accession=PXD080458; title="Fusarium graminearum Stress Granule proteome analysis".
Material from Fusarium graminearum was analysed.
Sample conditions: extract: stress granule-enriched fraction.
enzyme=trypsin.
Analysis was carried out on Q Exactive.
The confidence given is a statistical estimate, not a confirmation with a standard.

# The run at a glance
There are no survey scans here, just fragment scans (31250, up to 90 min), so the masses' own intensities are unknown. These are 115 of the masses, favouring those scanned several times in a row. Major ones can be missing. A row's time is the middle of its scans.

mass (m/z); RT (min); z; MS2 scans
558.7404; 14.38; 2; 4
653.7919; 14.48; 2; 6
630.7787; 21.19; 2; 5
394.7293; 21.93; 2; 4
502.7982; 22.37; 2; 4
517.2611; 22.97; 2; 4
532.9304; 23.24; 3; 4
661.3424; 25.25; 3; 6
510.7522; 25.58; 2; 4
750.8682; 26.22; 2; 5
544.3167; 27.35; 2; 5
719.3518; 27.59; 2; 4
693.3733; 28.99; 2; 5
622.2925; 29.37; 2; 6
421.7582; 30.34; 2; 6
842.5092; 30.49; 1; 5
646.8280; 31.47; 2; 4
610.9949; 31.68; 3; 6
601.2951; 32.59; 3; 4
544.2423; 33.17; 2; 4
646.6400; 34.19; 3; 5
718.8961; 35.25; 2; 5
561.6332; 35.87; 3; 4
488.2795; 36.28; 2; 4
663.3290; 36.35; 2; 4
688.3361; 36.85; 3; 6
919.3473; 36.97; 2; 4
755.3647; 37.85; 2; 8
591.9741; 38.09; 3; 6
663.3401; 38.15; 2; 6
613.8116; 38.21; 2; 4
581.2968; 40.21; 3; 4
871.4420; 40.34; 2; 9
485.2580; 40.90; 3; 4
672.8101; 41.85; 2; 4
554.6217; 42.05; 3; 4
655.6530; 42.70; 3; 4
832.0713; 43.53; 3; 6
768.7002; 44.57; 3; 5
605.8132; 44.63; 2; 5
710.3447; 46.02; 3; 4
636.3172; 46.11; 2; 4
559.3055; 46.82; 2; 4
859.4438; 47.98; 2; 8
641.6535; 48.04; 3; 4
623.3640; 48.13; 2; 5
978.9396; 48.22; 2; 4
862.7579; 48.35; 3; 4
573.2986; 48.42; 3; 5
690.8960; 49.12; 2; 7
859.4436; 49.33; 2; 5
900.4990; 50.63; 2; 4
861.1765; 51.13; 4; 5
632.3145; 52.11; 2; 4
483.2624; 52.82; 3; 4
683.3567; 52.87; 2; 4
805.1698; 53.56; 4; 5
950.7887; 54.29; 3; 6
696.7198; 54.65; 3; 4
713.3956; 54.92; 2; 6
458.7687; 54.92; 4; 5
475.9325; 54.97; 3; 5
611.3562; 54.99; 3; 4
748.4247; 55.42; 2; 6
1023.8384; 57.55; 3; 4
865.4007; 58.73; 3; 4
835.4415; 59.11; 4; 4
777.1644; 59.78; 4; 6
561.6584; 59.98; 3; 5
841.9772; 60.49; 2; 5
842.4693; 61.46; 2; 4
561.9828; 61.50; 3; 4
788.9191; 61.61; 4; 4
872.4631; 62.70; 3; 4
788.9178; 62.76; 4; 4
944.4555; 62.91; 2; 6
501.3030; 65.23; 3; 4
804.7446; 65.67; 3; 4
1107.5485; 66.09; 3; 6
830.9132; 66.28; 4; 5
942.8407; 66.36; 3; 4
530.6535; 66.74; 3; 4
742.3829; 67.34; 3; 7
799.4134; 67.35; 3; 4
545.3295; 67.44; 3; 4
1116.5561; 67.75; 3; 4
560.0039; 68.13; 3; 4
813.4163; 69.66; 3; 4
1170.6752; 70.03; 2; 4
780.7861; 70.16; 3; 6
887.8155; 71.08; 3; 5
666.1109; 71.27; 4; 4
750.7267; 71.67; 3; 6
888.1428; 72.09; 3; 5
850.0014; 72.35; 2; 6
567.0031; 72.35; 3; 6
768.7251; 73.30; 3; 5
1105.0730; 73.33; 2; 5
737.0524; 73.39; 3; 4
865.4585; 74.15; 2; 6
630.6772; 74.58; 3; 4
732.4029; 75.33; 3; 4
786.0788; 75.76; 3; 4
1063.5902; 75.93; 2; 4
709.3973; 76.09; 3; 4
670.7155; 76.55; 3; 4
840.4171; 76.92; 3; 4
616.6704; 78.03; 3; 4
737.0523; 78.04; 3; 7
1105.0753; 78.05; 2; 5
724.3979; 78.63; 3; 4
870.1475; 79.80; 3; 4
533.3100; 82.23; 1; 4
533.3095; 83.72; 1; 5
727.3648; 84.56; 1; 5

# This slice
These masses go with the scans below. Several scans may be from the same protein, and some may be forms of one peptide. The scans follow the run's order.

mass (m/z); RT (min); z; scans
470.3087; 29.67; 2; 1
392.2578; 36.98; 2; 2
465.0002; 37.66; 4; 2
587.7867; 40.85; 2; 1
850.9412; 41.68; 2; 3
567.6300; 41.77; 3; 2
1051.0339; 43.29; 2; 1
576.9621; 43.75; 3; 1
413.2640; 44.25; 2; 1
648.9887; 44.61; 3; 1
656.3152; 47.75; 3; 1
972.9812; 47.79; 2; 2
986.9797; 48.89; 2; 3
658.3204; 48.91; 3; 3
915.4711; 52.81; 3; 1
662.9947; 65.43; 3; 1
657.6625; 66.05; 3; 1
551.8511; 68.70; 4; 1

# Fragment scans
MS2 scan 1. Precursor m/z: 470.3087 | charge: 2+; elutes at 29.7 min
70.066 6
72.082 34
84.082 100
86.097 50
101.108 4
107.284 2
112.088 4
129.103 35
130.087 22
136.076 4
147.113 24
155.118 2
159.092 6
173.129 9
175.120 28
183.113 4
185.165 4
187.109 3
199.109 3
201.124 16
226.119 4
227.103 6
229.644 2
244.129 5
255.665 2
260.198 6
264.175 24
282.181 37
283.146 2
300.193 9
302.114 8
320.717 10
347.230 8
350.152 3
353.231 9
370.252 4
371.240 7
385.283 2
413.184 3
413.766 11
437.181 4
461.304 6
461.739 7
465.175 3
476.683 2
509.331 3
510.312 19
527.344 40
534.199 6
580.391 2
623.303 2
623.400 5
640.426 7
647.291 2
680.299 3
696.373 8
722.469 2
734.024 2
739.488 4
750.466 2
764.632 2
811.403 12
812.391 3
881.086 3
Possible identities:
#1 LSVIPVRR (confidence 99%)
Explained peaks: imm P (70.066); imm V (72.082); imm L/I (86.097); imm R-NH3 (112.088); a2+ (173.129); y1+ (175.120); b2-H2O+ (183.113); internal SV (187.109); b2+ (201.124); y4-NH3++ (255.665); y4++ (264.175); b3-H2O+ (282.181); b3+ (300.193); y5++ (320.717); internal PVR (353.231); y6++ (370.252); y7++ (413.766); precursor-H2O++ (461.304); y4-H2O+ (509.331); y4-NH3+ (510.312); y4+ (527.344); y5-NH3+ (623.400); y5+ (640.426); y6-NH3+ (722.469)

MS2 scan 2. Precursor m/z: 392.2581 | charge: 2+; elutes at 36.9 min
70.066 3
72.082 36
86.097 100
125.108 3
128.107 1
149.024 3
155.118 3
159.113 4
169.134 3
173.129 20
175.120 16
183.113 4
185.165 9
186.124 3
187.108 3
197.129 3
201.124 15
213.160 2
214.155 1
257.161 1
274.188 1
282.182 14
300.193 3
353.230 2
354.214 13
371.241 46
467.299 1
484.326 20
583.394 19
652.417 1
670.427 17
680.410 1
Compared with scan 1, this peptide measures about 156.10 Da lighter. Shared peaks include that scan's b2+, b3+ and y1+. Moved by the same mass: scan 1's y4+ to 371.241 (y3+ here), y5+ to 484.326 (y4+ here).
Possible identities:
#1 LSVIPVR (confidence 99%)
Explained peaks: imm P (70.066); imm V (72.082); imm L/I (86.097); internal SV-CO (159.113); internal PV-CO (169.134); a2+ (173.129); y1+ (175.120); b2-H2O+ (183.113); internal VI-CO (185.165); internal SV (187.108); internal PV (197.129); b2+ (201.124); internal VI (213.160); y2-NH3+ (257.161); y2+ (274.188); b3-H2O+ (282.182); b3+ (300.193); y3-H2O+ (353.230); y3-NH3+ (354.214); y3+ (371.241); y4-NH3+ (467.299); y4+ (484.326); y5+ (583.394); y6-H2O+ (652.417); y6+ (670.427)

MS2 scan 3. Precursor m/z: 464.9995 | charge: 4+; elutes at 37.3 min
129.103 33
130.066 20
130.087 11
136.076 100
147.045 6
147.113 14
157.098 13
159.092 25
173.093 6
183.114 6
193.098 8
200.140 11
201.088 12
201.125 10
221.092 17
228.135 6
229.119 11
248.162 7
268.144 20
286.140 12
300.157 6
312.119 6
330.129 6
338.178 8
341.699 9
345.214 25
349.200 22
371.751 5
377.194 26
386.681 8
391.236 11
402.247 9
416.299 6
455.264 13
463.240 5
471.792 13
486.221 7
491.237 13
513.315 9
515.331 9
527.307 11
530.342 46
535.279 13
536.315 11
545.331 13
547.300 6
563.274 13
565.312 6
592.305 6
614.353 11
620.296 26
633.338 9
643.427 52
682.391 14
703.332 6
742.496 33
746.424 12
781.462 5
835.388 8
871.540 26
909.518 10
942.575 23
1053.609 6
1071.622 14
Possible identities:
#1 RGYWGTNLGAVHSLPTK (confidence 99%)
Explained peaks: y1-H2O+ (129.103); y1-NH3+ (130.087); imm Y (136.076); y1+ (147.113); imm W (159.092); y6+++ (228.135); y2+ (248.162); y6++ (341.699); y3+ (345.214); a3+ (349.200); b3+ (377.194); y7++ (391.236); y9++ (455.264); a4+ (535.279); y5+ (545.331); b4+ (563.274); a5+ (592.305); b5+ (620.296); y6+ (682.391); b6-H2O+ (703.332); y7+ (781.462); b7+ (835.388); y9+ (909.518)

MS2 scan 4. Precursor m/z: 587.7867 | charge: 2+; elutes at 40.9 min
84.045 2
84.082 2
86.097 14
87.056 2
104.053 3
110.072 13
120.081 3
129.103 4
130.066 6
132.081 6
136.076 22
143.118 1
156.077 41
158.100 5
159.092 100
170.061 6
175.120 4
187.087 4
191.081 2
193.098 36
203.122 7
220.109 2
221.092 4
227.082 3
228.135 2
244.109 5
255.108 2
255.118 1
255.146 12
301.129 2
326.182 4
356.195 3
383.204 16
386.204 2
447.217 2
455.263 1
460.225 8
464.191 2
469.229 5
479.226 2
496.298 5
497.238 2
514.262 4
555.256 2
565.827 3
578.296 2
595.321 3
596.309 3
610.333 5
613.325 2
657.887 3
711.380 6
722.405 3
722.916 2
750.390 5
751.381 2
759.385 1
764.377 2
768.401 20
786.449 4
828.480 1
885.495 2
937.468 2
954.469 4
Possible identities:
#1 GYWGTNLGAVH (confidence 99%)
Explained peaks: imm L/I (86.097); imm N (87.056); imm H (110.072); imm Y (136.076); y1+ (156.077); imm W (159.092); a2+ (193.098); b2+ (221.092); internal NL (228.135); internal WG (244.109); y2+ (255.146); y3+ (326.182); y7++ (356.195); y4+ (383.204); internal GTNL (386.204); b4+ (464.191); y9-NH3++ (469.229); y6+ (610.333); y7+ (711.380); y8-H2O+ (750.390); y8-NH3+ (751.381); y8+ (768.401)

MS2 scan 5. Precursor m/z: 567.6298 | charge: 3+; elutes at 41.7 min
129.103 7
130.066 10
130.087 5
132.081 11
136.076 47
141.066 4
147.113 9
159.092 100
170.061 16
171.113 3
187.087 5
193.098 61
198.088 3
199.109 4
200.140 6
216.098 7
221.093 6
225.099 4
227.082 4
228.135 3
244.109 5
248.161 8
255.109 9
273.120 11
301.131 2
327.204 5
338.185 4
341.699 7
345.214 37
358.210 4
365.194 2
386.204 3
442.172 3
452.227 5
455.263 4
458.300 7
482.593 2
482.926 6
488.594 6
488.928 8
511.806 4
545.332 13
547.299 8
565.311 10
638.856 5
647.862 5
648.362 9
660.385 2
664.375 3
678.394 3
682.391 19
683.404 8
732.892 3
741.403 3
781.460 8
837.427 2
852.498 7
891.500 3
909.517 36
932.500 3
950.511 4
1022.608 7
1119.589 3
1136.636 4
Against scan 3, the neutral mass is about 156.10 Da lighter. Recurring here: that scan's y2+, y3+, y5+, y6+, y6++, y7+, y9+ and y9++. Shifted by that mass: scan 3's b3+ to 221.093 (b2+ here).
Possible identities:
#1 GYWGTNLGAVHSLPTK (confidence 99%)
Explained peaks: y1-H2O+ (129.103); y1-NH3+ (130.087); imm Y (136.076); y1+ (147.113); imm W (159.092); internal LG (171.113); a2+ (193.098); internal TN-H2O (198.088); internal PT (199.109); internal NL-CO (200.140); internal TN (216.098); b2+ (221.093); internal HS (225.099); internal NL (228.135); internal WG (244.109); y2+ (248.161); internal GTN-H2O (255.109); internal GTN (273.120); y3-H2O+ (327.204); internal HSL (338.185); y6++ (341.699); y3+ (345.214); internal GAVH (365.194); internal GTNL (386.204); y9++ (455.263); y4+ (458.300); y10++ (511.806); y5+ (545.332); y13-H2O++ (638.856); y13++ (647.862); y6-H2O+ (664.375); y6+ (682.391); y7+ (781.460); y8+ (852.498); y9+ (909.517); y10+ (1022.608)

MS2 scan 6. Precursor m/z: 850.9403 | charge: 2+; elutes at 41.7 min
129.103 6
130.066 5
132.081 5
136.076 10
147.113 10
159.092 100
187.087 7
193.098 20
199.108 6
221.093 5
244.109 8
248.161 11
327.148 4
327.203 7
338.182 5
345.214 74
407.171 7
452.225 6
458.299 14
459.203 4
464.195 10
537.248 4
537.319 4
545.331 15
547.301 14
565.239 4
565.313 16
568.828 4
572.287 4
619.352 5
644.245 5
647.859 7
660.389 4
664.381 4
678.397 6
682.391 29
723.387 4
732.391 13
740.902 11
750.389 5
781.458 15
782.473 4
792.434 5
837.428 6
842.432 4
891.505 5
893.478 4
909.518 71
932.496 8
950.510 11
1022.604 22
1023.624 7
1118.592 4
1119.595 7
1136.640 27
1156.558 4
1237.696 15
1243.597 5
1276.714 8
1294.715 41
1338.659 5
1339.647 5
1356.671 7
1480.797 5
Same neutral mass as scan 5, in a different charge state and at about the same time. The peaks in common include that scan's y3+, y4+, y5+, y6+, y7+, y9+, y10+ and y13++.
Possible identities:
#1 GYWGTNLGAVHSLPTK (confidence 99%)
Explained peaks: y1-H2O+ (129.103); imm Y (136.076); y1+ (147.113); imm W (159.092); a2+ (193.098); internal PT (199.108); b2+ (221.093); internal WG (244.109); y2+ (248.161); y3-H2O+ (327.203); internal HSL (338.182); y3+ (345.214); b3+ (407.171); y4+ (458.299); internal WGTN (459.203); b4+ (464.195); a5+ (537.248); y5+ (545.331); b5+ (565.239); y11++ (568.828); y12++ (619.352); y13++ (647.859); y6-H2O+ (664.381); y6+ (682.391); y14-NH3++ (732.391); y14++ (740.902); y7+ (781.458); precursor-NH3++ (842.432); y9-H2O+ (891.505); y9+ (909.518); y10+ (1022.604); y11+ (1136.640); b11+ (1156.558); y12+ (1237.696); b12+ (1243.597); y13-H2O+ (1276.714); y13+ (1294.715); b13-H2O+ (1338.659); b13-NH3+ (1339.647); b13+ (1356.671); y14+ (1480.797)

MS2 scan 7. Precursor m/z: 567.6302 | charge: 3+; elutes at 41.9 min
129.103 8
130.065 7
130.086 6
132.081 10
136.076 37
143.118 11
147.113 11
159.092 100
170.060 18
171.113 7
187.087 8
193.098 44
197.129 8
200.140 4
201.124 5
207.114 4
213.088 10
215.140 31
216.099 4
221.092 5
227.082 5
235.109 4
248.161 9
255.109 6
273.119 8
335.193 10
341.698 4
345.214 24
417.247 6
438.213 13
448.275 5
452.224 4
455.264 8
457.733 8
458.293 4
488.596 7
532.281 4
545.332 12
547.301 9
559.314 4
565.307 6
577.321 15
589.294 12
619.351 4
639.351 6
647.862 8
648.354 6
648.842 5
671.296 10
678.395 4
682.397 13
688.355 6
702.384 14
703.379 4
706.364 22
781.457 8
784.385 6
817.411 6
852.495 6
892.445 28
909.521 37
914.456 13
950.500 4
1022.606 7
Same precursor as scan 5 and at about the same time. Recurring here: that scan's y6+, y6++, y7+, y8+, y9+, y9++, y10+ and y13++.
Possible identities:
#1 GYWGTNLGAVHSLPTK (confidence 99%)
Explained peaks: y1-H2O+ (129.103); y1-NH3+ (130.086); imm Y (136.076); internal LG-CO (143.118); y1+ (147.113); imm W (159.092); internal LG (171.113); a2+ (193.098); internal SL (201.124); internal TN (216.099); b2+ (221.092); y2+ (248.161); internal GTN-H2O (255.109); internal GTN (273.119); y6++ (341.698); y3+ (345.214); y9++ (455.264); y4+ (458.293); y5+ (545.332); y12++ (619.351); y13-NH3++ (639.351); y13++ (647.862); y6+ (682.397); y7+ (781.457); y8+ (852.495); y9+ (909.521); y10+ (1022.606)
Another precursor seems to contribute: KGEPDGSIPDLGDLER (3+), giving y3+ (417.247); y5+ (589.294); y6+ (702.384); b8+ (784.385); y7+ (817.411); y8+ (914.456)

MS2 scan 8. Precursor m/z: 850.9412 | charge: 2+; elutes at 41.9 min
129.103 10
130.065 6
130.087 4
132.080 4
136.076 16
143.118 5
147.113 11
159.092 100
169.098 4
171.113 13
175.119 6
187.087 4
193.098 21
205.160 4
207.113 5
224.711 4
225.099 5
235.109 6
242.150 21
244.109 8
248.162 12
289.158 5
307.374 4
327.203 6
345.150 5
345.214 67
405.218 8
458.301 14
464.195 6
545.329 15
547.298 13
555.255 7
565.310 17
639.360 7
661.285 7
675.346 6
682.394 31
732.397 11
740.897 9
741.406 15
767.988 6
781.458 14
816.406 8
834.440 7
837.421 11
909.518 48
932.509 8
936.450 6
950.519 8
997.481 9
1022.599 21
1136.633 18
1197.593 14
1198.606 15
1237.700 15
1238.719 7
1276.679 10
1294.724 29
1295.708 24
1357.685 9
The same neutral mass as scan 5, in a different charge state and at about the same time. Recurring here: that scan's y2+, y3+, y4+, y5+, y6+, y7+, y9+ and y10+.
Possible identities:
#1 GYWGTNLGAVHSLPTK (confidence 99%)
Explained peaks: y1-H2O+ (129.103); y1-NH3+ (130.087); imm Y (136.076); internal LG-CO (143.118); y1+ (147.113); imm W (159.092); internal LG (171.113); a2+ (193.098); internal HS (225.099); internal LGA (242.150); internal WG (244.109); y2+ (248.162); y3-H2O+ (327.203); y3+ (345.214); y4+ (458.301); b4+ (464.195); y5+ (545.329); b6-H2O+ (661.285); y6+ (682.394); y14-NH3++ (732.397); y14++ (740.897); y14++ isotope (741.406); y7+ (781.458); y9+ (909.518); y10+ (1022.599); y11+ (1136.633); y12+ (1237.700); y13-H2O+ (1276.679); y13+ (1294.724)

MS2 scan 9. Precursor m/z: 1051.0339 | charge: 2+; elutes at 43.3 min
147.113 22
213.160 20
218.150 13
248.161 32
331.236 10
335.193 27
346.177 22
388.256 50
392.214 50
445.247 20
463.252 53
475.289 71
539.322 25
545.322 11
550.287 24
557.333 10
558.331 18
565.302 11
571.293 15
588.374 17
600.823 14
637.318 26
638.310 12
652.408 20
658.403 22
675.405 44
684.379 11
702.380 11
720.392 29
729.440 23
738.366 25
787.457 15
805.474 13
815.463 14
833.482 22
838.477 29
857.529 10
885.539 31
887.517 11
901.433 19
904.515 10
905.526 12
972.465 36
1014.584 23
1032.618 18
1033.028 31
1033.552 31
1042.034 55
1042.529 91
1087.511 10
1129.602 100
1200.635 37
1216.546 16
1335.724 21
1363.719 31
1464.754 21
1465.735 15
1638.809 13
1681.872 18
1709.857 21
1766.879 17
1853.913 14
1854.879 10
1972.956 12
Possible identities:
#1 RFLQLAGVEDAYTSSAGSTK (confidence 99%)
Explained peaks: y1+ (147.113); y2+ (248.161); y3+ (335.193); y4+ (392.214); y5-H2O+ (445.247); y5+ (463.252); b4+ (545.322); y6+ (550.287); b10++ (565.302); b11++ (600.823); y7+ (637.318); b5+ (658.403); b6+ (729.440); y8+ (738.366); b8+ (885.539); y9+ (901.433); y10+ (972.465); b9+ (1014.584); precursor-H2O++ (1042.034); precursor-NH3++ (1042.529); y11+ (1087.511); b10+ (1129.602); b11+ (1200.635); y12+ (1216.546); b12+ (1363.719); b13+ (1464.754); b15+ (1638.809); a16+ (1681.872); b16+ (1709.857); b17+ (1766.879); b18+ (1853.913)

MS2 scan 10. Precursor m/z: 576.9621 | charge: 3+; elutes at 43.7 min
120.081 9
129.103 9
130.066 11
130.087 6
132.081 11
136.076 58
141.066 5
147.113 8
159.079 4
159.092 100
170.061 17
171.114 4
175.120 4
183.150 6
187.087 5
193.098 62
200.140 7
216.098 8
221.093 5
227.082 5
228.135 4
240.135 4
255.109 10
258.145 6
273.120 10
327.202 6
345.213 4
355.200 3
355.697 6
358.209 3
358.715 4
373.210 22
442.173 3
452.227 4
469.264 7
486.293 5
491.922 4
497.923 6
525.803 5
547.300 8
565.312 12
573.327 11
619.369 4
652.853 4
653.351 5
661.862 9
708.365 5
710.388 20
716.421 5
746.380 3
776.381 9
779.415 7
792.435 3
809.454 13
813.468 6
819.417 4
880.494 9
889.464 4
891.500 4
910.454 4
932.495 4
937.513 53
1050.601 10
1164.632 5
Relative to scan 7, the neutral mass is about 28.00 Da heavier. The peaks in common include scan 7's b2+ and y1+. Moved by the same mass, divided by the ion's charge: that scan's y3+ to 373.210, y4+ to 486.293, y5+ to 573.327, y6+ to 710.388, y6++ to 355.697.
Possible identities:
#1 GYWGTNLGAVHSLPT[+27.9949]K (confidence 90%)
Explained peaks: y1-H2O+ (129.103); y1-NH3+ (130.087); imm Y (136.076); internal GT-H2O (141.066); y1+ (147.113); internal GT (159.079); imm W (159.092); internal LG (171.114); a2+ (193.098); internal NL-CO (200.140); internal TN (216.098); b2+ (221.093); internal NL (228.135); internal GTN-H2O (255.109); y2-H2O+ (258.145); internal GTN (273.120); y3-H2O+ (355.200); y6++ (355.697); y3+ (373.210); y9++ (469.264); y4+ (486.293); y10++ (525.803); y5+ (573.327); y13-H2O++ (652.853); y13-NH3++ (653.351); y13++ (661.862); y6+ (710.388); y14-NH3++ (746.380); y7-NH3+ (792.435); y7+ (809.454); y8+ (880.494); y9+ (937.513); y10+ (1050.601); y11+ (1164.632)

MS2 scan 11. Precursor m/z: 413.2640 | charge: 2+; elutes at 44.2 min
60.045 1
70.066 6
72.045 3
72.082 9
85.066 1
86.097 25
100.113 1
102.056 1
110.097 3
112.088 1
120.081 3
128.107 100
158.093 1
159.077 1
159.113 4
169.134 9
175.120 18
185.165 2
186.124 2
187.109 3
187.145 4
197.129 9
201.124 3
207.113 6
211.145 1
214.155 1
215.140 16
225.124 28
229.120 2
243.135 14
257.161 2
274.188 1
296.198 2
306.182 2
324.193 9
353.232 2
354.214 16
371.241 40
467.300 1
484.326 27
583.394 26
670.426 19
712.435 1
Against scan 2, this peptide measures about 42.01 Da heavier. Recurring here: scan 2's y1+, y2+, y3+, y4+, y5+ and y6+. Shifted by that mass: that scan's b2+ to 243.135.
Possible identities:
#1 [+42.0106]-LSVIPVR (confidence 90%)
Explained peaks: imm S (60.045); imm P (70.066); imm V (72.082); imm L/I (86.097); imm R-NH3 (112.088); a1+ (128.107); y1-NH3+ (158.093); internal SV-CO (159.113); internal PV-CO (169.134); y1+ (175.120); internal SV (187.109); internal PV (197.129); internal IP (211.145); a2+ (215.140); b2-H2O+ (225.124); b2+ (243.135); y2-NH3+ (257.161); y2+ (274.188); b3-H2O+ (324.193); y3-H2O+ (353.232); y3-NH3+ (354.214); y3+ (371.241); y4-NH3+ (467.300); y4+ (484.326); y5+ (583.394); y6+ (670.426)

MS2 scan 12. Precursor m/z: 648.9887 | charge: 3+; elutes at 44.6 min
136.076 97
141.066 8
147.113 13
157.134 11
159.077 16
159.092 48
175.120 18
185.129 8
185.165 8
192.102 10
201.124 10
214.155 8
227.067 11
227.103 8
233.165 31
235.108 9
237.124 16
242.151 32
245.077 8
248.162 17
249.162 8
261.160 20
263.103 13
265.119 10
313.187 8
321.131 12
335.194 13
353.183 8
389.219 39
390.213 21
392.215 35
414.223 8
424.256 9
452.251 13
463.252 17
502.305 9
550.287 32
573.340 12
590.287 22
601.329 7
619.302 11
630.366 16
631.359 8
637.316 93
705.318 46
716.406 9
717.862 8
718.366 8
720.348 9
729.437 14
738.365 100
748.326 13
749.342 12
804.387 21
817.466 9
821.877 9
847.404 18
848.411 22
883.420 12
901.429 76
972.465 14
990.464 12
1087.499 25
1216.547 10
Compared with scan 9, the neutral mass is about 156.11 Da lighter. Recurring here: scan 9's y5+, y6+, y7+, y8+, y9+, y10+, y11+ and y12+. Moved by the same mass: that scan's b4+ to 389.219 (b3+ here), b5+ to 502.305 (b4+ here), b6+ to 573.340 (b5+ here), b8+ to 729.437 (b7+ here).
Possible identities:
#1 FLQLAGVEDAYTSSAGSTK (confidence 99%)
Explained peaks: imm Y (136.076); internal SA-H2O (141.066); y1+ (147.113); internal LA-CO (157.134); internal SA (159.077); internal LA (185.129); internal LQ-CO (214.155); internal ED-H2O (227.067); a2+ (233.165); internal AY (235.108); internal YT-CO (237.124); internal LQ (242.151); internal ED (245.077); y2+ (248.162); b2+ (261.160); internal YT (265.119); internal QLA (313.187); y3+ (335.194); b3+ (389.219); y4+ (392.215); y5+ (463.252); b4+ (502.305); y6+ (550.287); b5+ (573.340); y7-H2O+ (619.302); b6+ (630.366); y7+ (637.316); y8-H2O+ (720.348); b7+ (729.437); y8+ (738.365); y9-H2O+ (883.420); y9+ (901.429); y10+ (972.465); y11+ (1087.499); y12+ (1216.547)

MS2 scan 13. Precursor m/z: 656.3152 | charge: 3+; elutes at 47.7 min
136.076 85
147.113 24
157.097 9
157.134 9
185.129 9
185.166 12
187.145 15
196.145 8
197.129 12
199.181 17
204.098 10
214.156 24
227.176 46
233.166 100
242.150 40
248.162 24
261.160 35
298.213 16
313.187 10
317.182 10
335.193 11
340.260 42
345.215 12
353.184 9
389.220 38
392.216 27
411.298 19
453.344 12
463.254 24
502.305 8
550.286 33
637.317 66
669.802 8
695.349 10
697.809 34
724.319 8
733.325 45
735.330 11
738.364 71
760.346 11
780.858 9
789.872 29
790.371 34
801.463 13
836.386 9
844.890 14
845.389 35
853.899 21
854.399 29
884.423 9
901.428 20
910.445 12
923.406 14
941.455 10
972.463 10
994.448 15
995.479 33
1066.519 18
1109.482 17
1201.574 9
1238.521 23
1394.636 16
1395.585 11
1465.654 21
Relative to scan 12, the neutral mass is about 21.98 Da heavier. The peaks in common include scan 12's y3+, y4+, y5+, y6+, y7+, y8+, y9+ and y10+. Shifted by that mass: scan 12's y11+ to 1109.482, y12+ to 1238.521.
Possible identities:
#1 FLQLAGVEDAYTSSAGSTK and a sodium ion in place of a proton (+21.982 Da), position not fixed by the fragments (confidence 90%)
Explained peaks: imm Y (136.076); y1+ (147.113); internal GV (157.097); internal LA-CO (157.134); internal LA (185.129); internal LQ-CO (214.156); a2+ (233.166); internal LQ (242.150); y2+ (248.162); b2+ (261.160); internal QLA (313.187); y3-H2O+ (317.182); y3+ (335.193); b3+ (389.220); y4+ (392.216); y5+ (463.254); b4+ (502.305); y6+ (550.286); y7+ (637.317); y14++ (697.809); y15-H2O++ (724.319); y15++ (733.325); y8+ (738.364); y16-H2O++ (780.858); y16++ (789.872); y16++ isotope (790.371); y17-H2O++ (844.890); y17-NH3++ (845.389); y17++ (853.899); y17++ isotope (854.399); y9+ (901.428); y18++ (910.445); y10+ (972.463); b9+ (995.479); b10+ (1066.519); y11+ (1109.482); y12+ (1238.521); y15+ (1465.654)

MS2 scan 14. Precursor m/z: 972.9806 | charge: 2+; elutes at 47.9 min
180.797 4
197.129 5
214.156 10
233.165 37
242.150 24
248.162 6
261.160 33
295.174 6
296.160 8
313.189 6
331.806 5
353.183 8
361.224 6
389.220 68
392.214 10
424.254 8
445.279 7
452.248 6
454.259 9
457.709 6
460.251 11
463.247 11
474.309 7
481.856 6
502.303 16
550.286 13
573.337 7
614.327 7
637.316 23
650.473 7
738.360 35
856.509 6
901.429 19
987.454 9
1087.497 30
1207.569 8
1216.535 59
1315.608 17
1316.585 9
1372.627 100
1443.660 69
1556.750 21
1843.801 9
Same neutral mass as scan 12, at another charge, but 3 min later. Recurring here: that scan's y4+, y5+, y6+, y7+, y8+, y9+, y11+ and y12+.
Possible identities:
#1 FLQLAGVEDAYTSSAGSTK (confidence 99%)
Explained peaks: internal LQ-CO (214.156); a2+ (233.165); internal LQ (242.150); y2+ (248.162); b2+ (261.160); internal QLA (313.189); a3+ (361.224); b3+ (389.220); y4+ (392.214); y5+ (463.247); a4+ (474.309); b4+ (502.303); y6+ (550.286); b5+ (573.337); y7+ (637.316); y8+ (738.360); y9+ (901.429); y11+ (1087.497); y12+ (1216.535); y13+ (1315.608); y14+ (1372.627); y15+ (1443.660); y16+ (1556.750)

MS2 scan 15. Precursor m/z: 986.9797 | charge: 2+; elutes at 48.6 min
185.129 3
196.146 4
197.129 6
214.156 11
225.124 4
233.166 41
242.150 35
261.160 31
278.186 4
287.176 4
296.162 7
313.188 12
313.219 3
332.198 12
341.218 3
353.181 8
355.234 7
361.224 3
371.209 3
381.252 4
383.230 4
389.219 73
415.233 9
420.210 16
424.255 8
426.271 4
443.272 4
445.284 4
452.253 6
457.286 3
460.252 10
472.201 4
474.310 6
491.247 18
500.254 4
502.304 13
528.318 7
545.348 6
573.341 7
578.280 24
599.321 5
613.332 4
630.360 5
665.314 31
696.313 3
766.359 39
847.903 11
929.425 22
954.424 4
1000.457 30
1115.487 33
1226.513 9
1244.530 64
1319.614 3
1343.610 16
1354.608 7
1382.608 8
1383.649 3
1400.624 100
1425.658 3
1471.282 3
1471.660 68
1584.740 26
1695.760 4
Relative to scan 14, the neutral mass is about 28.00 Da heavier. Recurring here: that scan's b2+, b3+, b4+ and b5+. Shifted by that mass: that scan's y4+ to 420.210, y5+ to 491.247, y6+ to 578.280, y7+ to 665.314, y8+ to 766.359.
Possible identities:
#1 FLQLAGVEDAYTSSAGS[+27.9949]TK (confidence 65%)
#2 FLQLAGVEDAYTSSAGST[+27.9949]K (confidence 20%)
Too few site-determining ions to place the modification firmly.
Explained peaks, taking the likeliest candidate: internal LA (185.129); internal LQ-CO (214.156); a2+ (233.166); internal LQ (242.150); b2+ (261.160); internal QLA (313.188); internal LAGV (341.218); internal LQL (355.234); a3+ (361.224); b3-H2O+ (371.209); b3+ (389.219); y4+ (420.210); internal LQLA (426.271); a4+ (474.310); y5+ (491.247); b4+ (502.304); a5+ (545.348); b5+ (573.341); y6+ (578.280); b6-NH3+ (613.332); b6+ (630.360); y7+ (665.314); y8+ (766.359); y17-H2O++ (847.903); y9+ (929.425); y10+ (1000.457); y11+ (1115.487); y12-H2O+ (1226.513); y12+ (1244.530); y13+ (1343.610); y14-H2O+ (1382.608); y14+ (1400.624); y15+ (1471.660); y16+ (1584.740); y17-NH3+ (1695.760)

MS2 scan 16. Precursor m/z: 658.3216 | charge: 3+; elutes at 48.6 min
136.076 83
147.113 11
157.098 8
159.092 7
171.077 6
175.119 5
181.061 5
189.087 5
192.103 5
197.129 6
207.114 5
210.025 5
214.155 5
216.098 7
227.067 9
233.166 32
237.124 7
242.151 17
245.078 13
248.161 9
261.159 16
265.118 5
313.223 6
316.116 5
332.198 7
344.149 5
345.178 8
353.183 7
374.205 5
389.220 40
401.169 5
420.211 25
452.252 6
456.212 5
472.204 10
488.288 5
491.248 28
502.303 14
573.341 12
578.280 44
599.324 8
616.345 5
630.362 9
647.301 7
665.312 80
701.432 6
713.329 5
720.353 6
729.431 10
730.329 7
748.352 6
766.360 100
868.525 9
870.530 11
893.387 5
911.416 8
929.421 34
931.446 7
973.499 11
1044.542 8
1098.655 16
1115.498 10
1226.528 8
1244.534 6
Compared with scan 14, this peptide measures about 28.00 Da heavier. Shared peaks include scan 14's b2+, b3+, b4+, b5+ and y2+. Shifted by that mass: that scan's y4+ to 420.211, y5+ to 491.248, y6+ to 578.280, y7+ to 665.312, y8+ to 766.360.
Possible identities:
#1 FLQLAGVEDAYTSSAGS[+27.9949]TK (confidence 85%)
Explained peaks: imm Y (136.076); y1+ (147.113); internal GV (157.098); internal TS-H2O (171.077); internal TS (189.087); internal LQ-CO (214.155); internal SAG (216.098); internal ED-H2O (227.067); a2+ (233.166); y5-H2O++ (237.124); internal LQ (242.151); internal ED (245.078); y2+ (248.161); b2+ (261.159); internal YT (265.118); internal EDA (316.116); y3-H2O+ (345.178); b3+ (389.220); internal GVED (401.169); y4+ (420.211); y9-H2O++ (456.212); y5+ (491.248); b4+ (502.303); b5+ (573.341); y6+ (578.280); b6+ (630.362); y7-H2O+ (647.301); y7+ (665.312); a7+ (701.432); b7+ (729.431); y8-H2O+ (748.352); y8+ (766.360); y9-H2O+ (911.416); y9+ (929.421); b9+ (973.499); b10+ (1044.542); y11+ (1115.498); y12-H2O+ (1226.528); y12+ (1244.534)

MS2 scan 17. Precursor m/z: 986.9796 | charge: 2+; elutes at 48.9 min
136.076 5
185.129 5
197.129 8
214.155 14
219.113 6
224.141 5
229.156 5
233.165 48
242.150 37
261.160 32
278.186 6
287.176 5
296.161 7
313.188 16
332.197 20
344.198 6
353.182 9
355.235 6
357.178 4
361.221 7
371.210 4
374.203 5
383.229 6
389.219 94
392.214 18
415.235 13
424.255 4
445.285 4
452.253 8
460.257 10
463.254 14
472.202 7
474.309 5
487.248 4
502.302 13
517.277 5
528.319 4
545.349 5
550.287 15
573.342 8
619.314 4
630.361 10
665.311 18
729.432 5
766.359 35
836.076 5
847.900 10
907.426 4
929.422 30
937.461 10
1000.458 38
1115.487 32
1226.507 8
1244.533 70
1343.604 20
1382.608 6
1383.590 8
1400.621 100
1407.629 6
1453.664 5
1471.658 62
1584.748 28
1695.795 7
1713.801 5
Same neutral mass as scan 16, in a different charge state and at about the same time. A modification may sit on another residue here, which would move the fragments between the two sites. The peaks in common include that scan's b5+, b6+, b7+, y7+, y8+, y9+, y11+ and y12+.
Possible identities:
#1 FLQLAGVEDAYTS[+27.9949]SAGSTK (confidence 85%)
Explained peaks: imm Y (136.076); internal LA (185.129); internal LQ-CO (214.155); a2+ (233.165); internal LQ (242.150); b2+ (261.160); internal QLA (313.188); internal LQL (355.235); internal AGVE (357.178); a3+ (361.221); b3-H2O+ (371.210); y4-H2O+ (374.203); b3+ (389.219); y4+ (392.214); y5+ (463.254); a4+ (474.309); b4+ (502.302); a5+ (545.349); y6+ (550.287); b5+ (573.342); b6+ (630.361); y7+ (665.311); b7+ (729.432); y8+ (766.359); y17-H2O++ (847.900); y9+ (929.422); y10+ (1000.458); y11+ (1115.487); y12-H2O+ (1226.507); y12+ (1244.533); y13+ (1343.604); y14-H2O+ (1382.608); y14-NH3+ (1383.590); y14+ (1400.621); y15+ (1471.658); y16+ (1584.748)

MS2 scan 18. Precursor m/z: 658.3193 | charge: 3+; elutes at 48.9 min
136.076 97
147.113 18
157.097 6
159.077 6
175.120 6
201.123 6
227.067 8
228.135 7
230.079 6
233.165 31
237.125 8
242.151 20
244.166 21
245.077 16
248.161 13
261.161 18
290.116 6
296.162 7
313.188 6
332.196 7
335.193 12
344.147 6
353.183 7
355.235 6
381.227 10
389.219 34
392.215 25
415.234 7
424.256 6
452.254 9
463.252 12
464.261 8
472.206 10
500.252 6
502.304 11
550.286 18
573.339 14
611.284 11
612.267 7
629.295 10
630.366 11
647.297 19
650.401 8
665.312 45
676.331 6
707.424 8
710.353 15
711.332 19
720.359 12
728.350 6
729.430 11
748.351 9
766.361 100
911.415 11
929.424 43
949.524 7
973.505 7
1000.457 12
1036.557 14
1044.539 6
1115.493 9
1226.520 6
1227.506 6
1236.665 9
The same precursor as scan 16 and at about the same time. A modification may sit on another residue here, which would move the fragments between the two sites. Shared peaks include scan 16's b9+, b10+, y1+, y2+, y7+, y8+, y9+ and y11+.
Possible identities:
#1 FLQLAGVEDAYTS[+27.9949]SAGSTK (confidence 85%)
Explained peaks: imm Y (136.076); y1+ (147.113); internal GV (157.097); internal SA (159.077); internal ED-H2O (227.067); internal AGV (228.135); a2+ (233.165); internal LQ (242.151); internal ED (245.077); y2+ (248.161); b2+ (261.161); internal QLA (313.188); y3+ (335.193); internal VED (344.147); internal LQL (355.235); b3+ (389.219); y4+ (392.215); y5+ (463.252); b4+ (502.304); y6+ (550.286); b5+ (573.339); b6+ (630.366); y7-H2O+ (647.297); y7+ (665.312); b7+ (729.430); y8-H2O+ (748.351); y8+ (766.361); y9-H2O+ (911.415); y9+ (929.424); b9+ (973.505); y10+ (1000.457); b10+ (1044.539); y11+ (1115.493); y12-H2O+ (1226.520); y12-NH3+ (1227.506)

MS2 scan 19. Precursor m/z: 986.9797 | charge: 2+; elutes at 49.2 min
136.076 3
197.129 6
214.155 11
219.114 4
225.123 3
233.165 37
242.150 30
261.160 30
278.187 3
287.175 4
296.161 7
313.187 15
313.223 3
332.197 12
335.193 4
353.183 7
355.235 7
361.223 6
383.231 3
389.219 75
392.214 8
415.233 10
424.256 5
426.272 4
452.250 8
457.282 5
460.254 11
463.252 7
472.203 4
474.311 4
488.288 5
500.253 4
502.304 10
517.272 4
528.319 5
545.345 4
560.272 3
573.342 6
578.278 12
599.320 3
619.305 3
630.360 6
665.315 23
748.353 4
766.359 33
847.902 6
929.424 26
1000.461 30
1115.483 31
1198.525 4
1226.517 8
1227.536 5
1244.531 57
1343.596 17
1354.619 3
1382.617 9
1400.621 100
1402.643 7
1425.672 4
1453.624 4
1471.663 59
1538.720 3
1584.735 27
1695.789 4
Same precursor as scan 17 and at about the same time. A modification may sit on another residue here, which would move the fragments between the two sites. Shared peaks include scan 17's y9+, y10+, y11+, y12+, y13+, y14+, y15+ and y16+.
Possible identities:
#1 FLQLAGVEDAYTSS[+27.9949]AGSTK (confidence 90%)
Explained peaks: imm Y (136.076); internal LQ-CO (214.155); a2+ (233.165); internal LQ (242.150); b2+ (261.160); internal QLA (313.187); y3+ (335.193); internal LQL (355.235); a3+ (361.223); b3+ (389.219); y4+ (392.214); internal LQLA (426.272); y5+ (463.252); a4+ (474.311); b4+ (502.304); a5+ (545.345); y6-H2O+ (560.272); b5+ (573.342); y6+ (578.278); b6+ (630.360); y7+ (665.315); y8-H2O+ (748.353); y8+ (766.359); y17-H2O++ (847.902); y9+ (929.424); y10+ (1000.461); y11+ (1115.483); y12-H2O+ (1226.517); y12+ (1244.531); y13+ (1343.596); y14-H2O+ (1382.617); y14+ (1400.621); y15+ (1471.663); y16+ (1584.735); y17-NH3+ (1695.789)

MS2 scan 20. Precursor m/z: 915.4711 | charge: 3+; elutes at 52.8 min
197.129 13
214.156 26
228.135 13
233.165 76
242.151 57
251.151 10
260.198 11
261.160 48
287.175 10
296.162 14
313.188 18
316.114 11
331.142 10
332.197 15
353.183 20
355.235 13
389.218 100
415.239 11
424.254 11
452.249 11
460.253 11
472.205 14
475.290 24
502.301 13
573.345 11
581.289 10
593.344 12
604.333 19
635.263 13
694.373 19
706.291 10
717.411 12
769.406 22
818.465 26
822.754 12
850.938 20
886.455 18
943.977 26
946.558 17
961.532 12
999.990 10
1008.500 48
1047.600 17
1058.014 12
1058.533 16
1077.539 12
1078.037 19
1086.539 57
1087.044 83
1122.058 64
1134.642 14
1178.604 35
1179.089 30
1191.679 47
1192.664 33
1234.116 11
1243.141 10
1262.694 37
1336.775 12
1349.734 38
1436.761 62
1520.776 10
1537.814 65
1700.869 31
Compared with scan 14, the neutral mass is about 799.44 Da heavier. Recurring here: scan 14's b2+, b3+, b4+ and b5+. Moved by the same mass: that scan's y2+ to 1047.600 (y9+ here), y4+ to 1191.679 (y11+ here), y5+ to 1262.694 (y12+ here), y6+ to 1349.734 (y13+ here), y7+ to 1436.761 (y14+ here).
Possible identities:
#1 FLQLAGVEDAYTSSAGSTKTLENTLK (confidence 99%)
Explained peaks: internal LQ-CO (214.156); internal AGV (228.135); a2+ (233.165); internal LQ (242.151); y2+ (260.198); b2+ (261.160); internal QLA (313.188); internal EDA (316.114); internal LQL (355.235); b3+ (389.218); y4+ (475.290); b4+ (502.301); b5+ (573.345); y5+ (604.333); y6+ (717.411); y15++ (769.406); y7+ (818.465); y16++ (850.938); y17++ (886.455); y18++ (943.977); y8+ (946.558); y19-NH3++ (999.990); y19++ (1008.500); y9+ (1047.600); y20++ (1058.014); y21-H2O++ (1077.539); y21-NH3++ (1078.037); y21++ (1086.539); y21++ isotope (1087.044); y22++ (1122.058); y10+ (1134.642); y23++ (1178.604); y11+ (1191.679); b24-H2O++ (1234.116); y12+ (1262.694); y13+ (1349.734); y14+ (1436.761); y15-NH3+ (1520.776); y15+ (1537.814); y16+ (1700.869)

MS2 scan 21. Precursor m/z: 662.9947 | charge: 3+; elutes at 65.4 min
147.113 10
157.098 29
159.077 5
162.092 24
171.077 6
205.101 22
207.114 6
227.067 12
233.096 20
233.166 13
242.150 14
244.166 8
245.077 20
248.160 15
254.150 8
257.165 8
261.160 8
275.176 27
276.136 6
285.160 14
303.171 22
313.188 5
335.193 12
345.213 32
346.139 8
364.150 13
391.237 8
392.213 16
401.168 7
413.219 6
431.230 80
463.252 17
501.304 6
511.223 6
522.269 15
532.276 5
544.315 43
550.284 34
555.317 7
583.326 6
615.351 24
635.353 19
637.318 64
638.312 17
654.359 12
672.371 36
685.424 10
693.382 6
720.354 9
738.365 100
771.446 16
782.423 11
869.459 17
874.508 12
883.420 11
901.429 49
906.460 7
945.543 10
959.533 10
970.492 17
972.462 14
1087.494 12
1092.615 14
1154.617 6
Relative to scan 14, the neutral mass is about 42.02 Da heavier. Recurring here: that scan's y2+, y4+, y5+, y6+, y7+, y8+, y9+ and y11+. Shifted by that mass: scan 14's b2+ to 303.171, b3+ to 431.230, b4+ to 544.315, b5+ to 615.351.
Possible identities:
#1 [+42.0106]-FLQLAGVEDAYTSSAGSTK (confidence 90%)
Explained peaks: y1+ (147.113); internal GV (157.098); internal SA (159.077); a1+ (162.092); internal ED-H2O (227.067); internal LQ (242.150); internal ED (245.077); y2+ (248.160); a2+ (275.176); b2-H2O+ (285.160); b2+ (303.171); internal QLA (313.188); y3+ (335.193); y4+ (392.213); internal GVED (401.168); b3-H2O+ (413.219); b3+ (431.230); y5+ (463.252); y6-H2O+ (532.276); b4+ (544.315); y6+ (550.284); b5+ (615.351); y7+ (637.318); b6-H2O+ (654.359); b6+ (672.371); y8-H2O+ (720.354); y8+ (738.365); b7+ (771.446); y9-H2O+ (883.420); y9+ (901.429); y10+ (972.462); y11+ (1087.494)

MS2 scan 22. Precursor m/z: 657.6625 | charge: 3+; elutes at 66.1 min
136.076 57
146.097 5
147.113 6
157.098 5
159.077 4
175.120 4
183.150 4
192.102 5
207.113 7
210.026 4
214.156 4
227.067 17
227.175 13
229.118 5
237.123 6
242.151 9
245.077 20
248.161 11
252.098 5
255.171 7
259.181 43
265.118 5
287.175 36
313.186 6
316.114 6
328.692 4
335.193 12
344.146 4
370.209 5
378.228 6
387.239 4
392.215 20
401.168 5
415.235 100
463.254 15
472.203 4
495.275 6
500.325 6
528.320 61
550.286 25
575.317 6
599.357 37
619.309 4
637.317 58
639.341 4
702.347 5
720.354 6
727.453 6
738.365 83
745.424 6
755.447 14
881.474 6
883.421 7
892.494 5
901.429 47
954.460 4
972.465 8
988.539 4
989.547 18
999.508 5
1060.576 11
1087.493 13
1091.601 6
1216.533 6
Against scan 14, this peptide measures about 26.02 Da heavier. The peaks in common include that scan's y4+, y5+, y6+, y7+, y8+, y9+, y11+ and y12+. Shifted by that mass: scan 14's b2+ to 287.175, b3+ to 415.235, b4+ to 528.320, b5+ to 599.357.
Possible identities:
#1 [+26.0157]-FLQLAGVEDAYTSSAGSTK (confidence 90%)
Explained peaks: imm Y (136.076); a1+ (146.097); y1+ (147.113); internal GV (157.098); internal SA (159.077); internal LQ-CO (214.156); internal ED-H2O (227.067); internal VE (229.118); internal YT-CO (237.123); internal LQ (242.151); internal ED (245.077); y2+ (248.161); a2+ (259.181); internal YT (265.118); b2+ (287.175); internal QLA (313.186); internal EDA (316.114); y3+ (335.193); internal VED (344.146); internal QLAG (370.209); a3+ (387.239); y4+ (392.215); internal GVED (401.168); b3+ (415.235); y5+ (463.254); a4+ (500.325); b4+ (528.320); y6+ (550.286); b5+ (599.357); y7-H2O+ (619.309); y7+ (637.317); y8-H2O+ (720.354); a7+ (727.453); y8+ (738.365); b7+ (755.447); y9-H2O+ (883.421); y9+ (901.429); y10-H2O+ (954.460); y10+ (972.465); b9+ (999.508); y11+ (1087.493); y12+ (1216.533)

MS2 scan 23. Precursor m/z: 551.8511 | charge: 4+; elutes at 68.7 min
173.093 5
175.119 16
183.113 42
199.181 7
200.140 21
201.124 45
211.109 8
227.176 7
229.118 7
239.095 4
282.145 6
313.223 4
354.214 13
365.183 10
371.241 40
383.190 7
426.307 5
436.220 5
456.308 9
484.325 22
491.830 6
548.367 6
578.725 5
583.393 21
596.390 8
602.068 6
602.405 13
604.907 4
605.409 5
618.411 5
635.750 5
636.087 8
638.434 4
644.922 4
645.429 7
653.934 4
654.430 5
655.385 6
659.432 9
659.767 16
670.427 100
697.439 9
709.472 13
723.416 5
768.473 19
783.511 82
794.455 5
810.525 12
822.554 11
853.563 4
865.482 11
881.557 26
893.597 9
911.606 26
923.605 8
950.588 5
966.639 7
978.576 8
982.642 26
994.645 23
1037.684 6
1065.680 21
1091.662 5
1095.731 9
Against scan 2, this peptide measures about 1420.87 Da heavier. Recurring here: scan 2's y1+, y3+, y4+, y5+ and y6+.
Possible identities:
#1 EVATAIRAAIIIAKLSVIPVR (confidence 99%)
Explained peaks: internal AT (173.093); y1+ (175.119); internal II-CO (199.181); internal AK (200.140); a2+ (201.124); b2-H2O+ (211.109); internal II (227.176); b2+ (229.118); b3-H2O+ (282.145); internal IAK (313.223); y3-NH3+ (354.214); y3+ (371.241); b4-H2O+ (383.190); internal IIAK (426.307); y8++ (456.308); y4+ (484.325); y9++ (491.830); y10++ (548.367); y5+ (583.393); y11-NH3++ (596.390); y17+++ (602.068); y11++ (604.907); y11++ isotope (605.409); y18+++ (635.750); y18+++ isotope (636.087); y19+++ (659.432); y19+++ isotope (659.767); y6+ (670.427); b7-H2O+ (723.416); y7+ (783.511); b8-H2O+ (794.455); b9-H2O+ (865.482); y8-H2O+ (893.597); y8+ (911.606); b10-H2O+ (978.576); y9+ (982.642); b11-H2O+ (1091.662); y10+ (1095.731)

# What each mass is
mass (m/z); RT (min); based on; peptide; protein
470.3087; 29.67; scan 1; LSVIPVRR; Small ribosomal subunit protein uS5 (A0A2H3FY04)
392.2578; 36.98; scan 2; LSVIPVR; Small ribosomal subunit protein uS5 (A0A2H3FY04)
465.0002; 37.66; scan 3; RGYWGTNLGAVHSLPTK; Small ribosomal subunit protein uS5 (A0A2H3FY04)
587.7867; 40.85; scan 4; GYWGTNLGAVH; Small ribosomal subunit protein uS5 (A0A2H3FY04)
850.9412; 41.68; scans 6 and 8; GYWGTNLGAVHSLPTK; Small ribosomal subunit protein uS5 (A0A2H3FY04)
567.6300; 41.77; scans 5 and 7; GYWGTNLGAVHSLPTK; Small ribosomal subunit protein uS5 (A0A2H3FY04)
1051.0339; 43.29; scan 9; RFLQLAGVEDAYTSSAGSTK; Small ribosomal subunit protein uS5 (A0A2H3FY04)
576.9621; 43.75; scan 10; GYWGTNLGAVHSLPT[+27.9949]K; Small ribosomal subunit protein uS5 (A0A2H3FY04)
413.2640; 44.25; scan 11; [+42.0106]-LSVIPVR; Small ribosomal subunit protein uS5 (A0A2H3FY04)
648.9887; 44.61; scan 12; FLQLAGVEDAYTSSAGSTK; Small ribosomal subunit protein uS5 (A0A2H3FY04)
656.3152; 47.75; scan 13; FLQLAGVEDAYTSSAGSTK with a sodium ion in place of a proton (+21.982 Da); the site is not settled; Small ribosomal subunit protein uS5 (A0A2H3FY04)
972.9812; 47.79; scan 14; FLQLAGVEDAYTSSAGSTK; Small ribosomal subunit protein uS5 (A0A2H3FY04)
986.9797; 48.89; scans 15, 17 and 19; FLQLAGVEDAYTSS[+27.9949]AGSTK; Small ribosomal subunit protein uS5 (A0A2H3FY04)
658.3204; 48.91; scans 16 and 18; FLQLAGVEDAYTS[+27.9949]SAGSTK; Small ribosomal subunit protein uS5 (A0A2H3FY04)
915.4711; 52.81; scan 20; FLQLAGVEDAYTSSAGSTKTLENTLK; Small ribosomal subunit protein uS5 (A0A2H3FY04)
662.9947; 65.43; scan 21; [+42.0106]-FLQLAGVEDAYTSSAGSTK; Small ribosomal subunit protein uS5 (A0A2H3FY04)
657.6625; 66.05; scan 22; [+26.0157]-FLQLAGVEDAYTSSAGSTK; Small ribosomal subunit protein uS5 (A0A2H3FY04)
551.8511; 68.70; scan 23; EVATAIRAAIIIAKLSVIPVR; Small ribosomal subunit protein uS5 (A0A2H3FY04)

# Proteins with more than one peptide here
- Scans 1, 2, 3, 4, 5, 6, 7, 8, 9, 10, 11, 12, 13, 14, 15, 16, 17, 18, 19, 20, 21, 22 and 23: 9 peptides of Small ribosomal subunit protein uS5 (FUG_LOCUS289739, A0A2H3FY04, Gibberella zeae). These scans cover residues 124-161 and 190-216 of its 257 residues.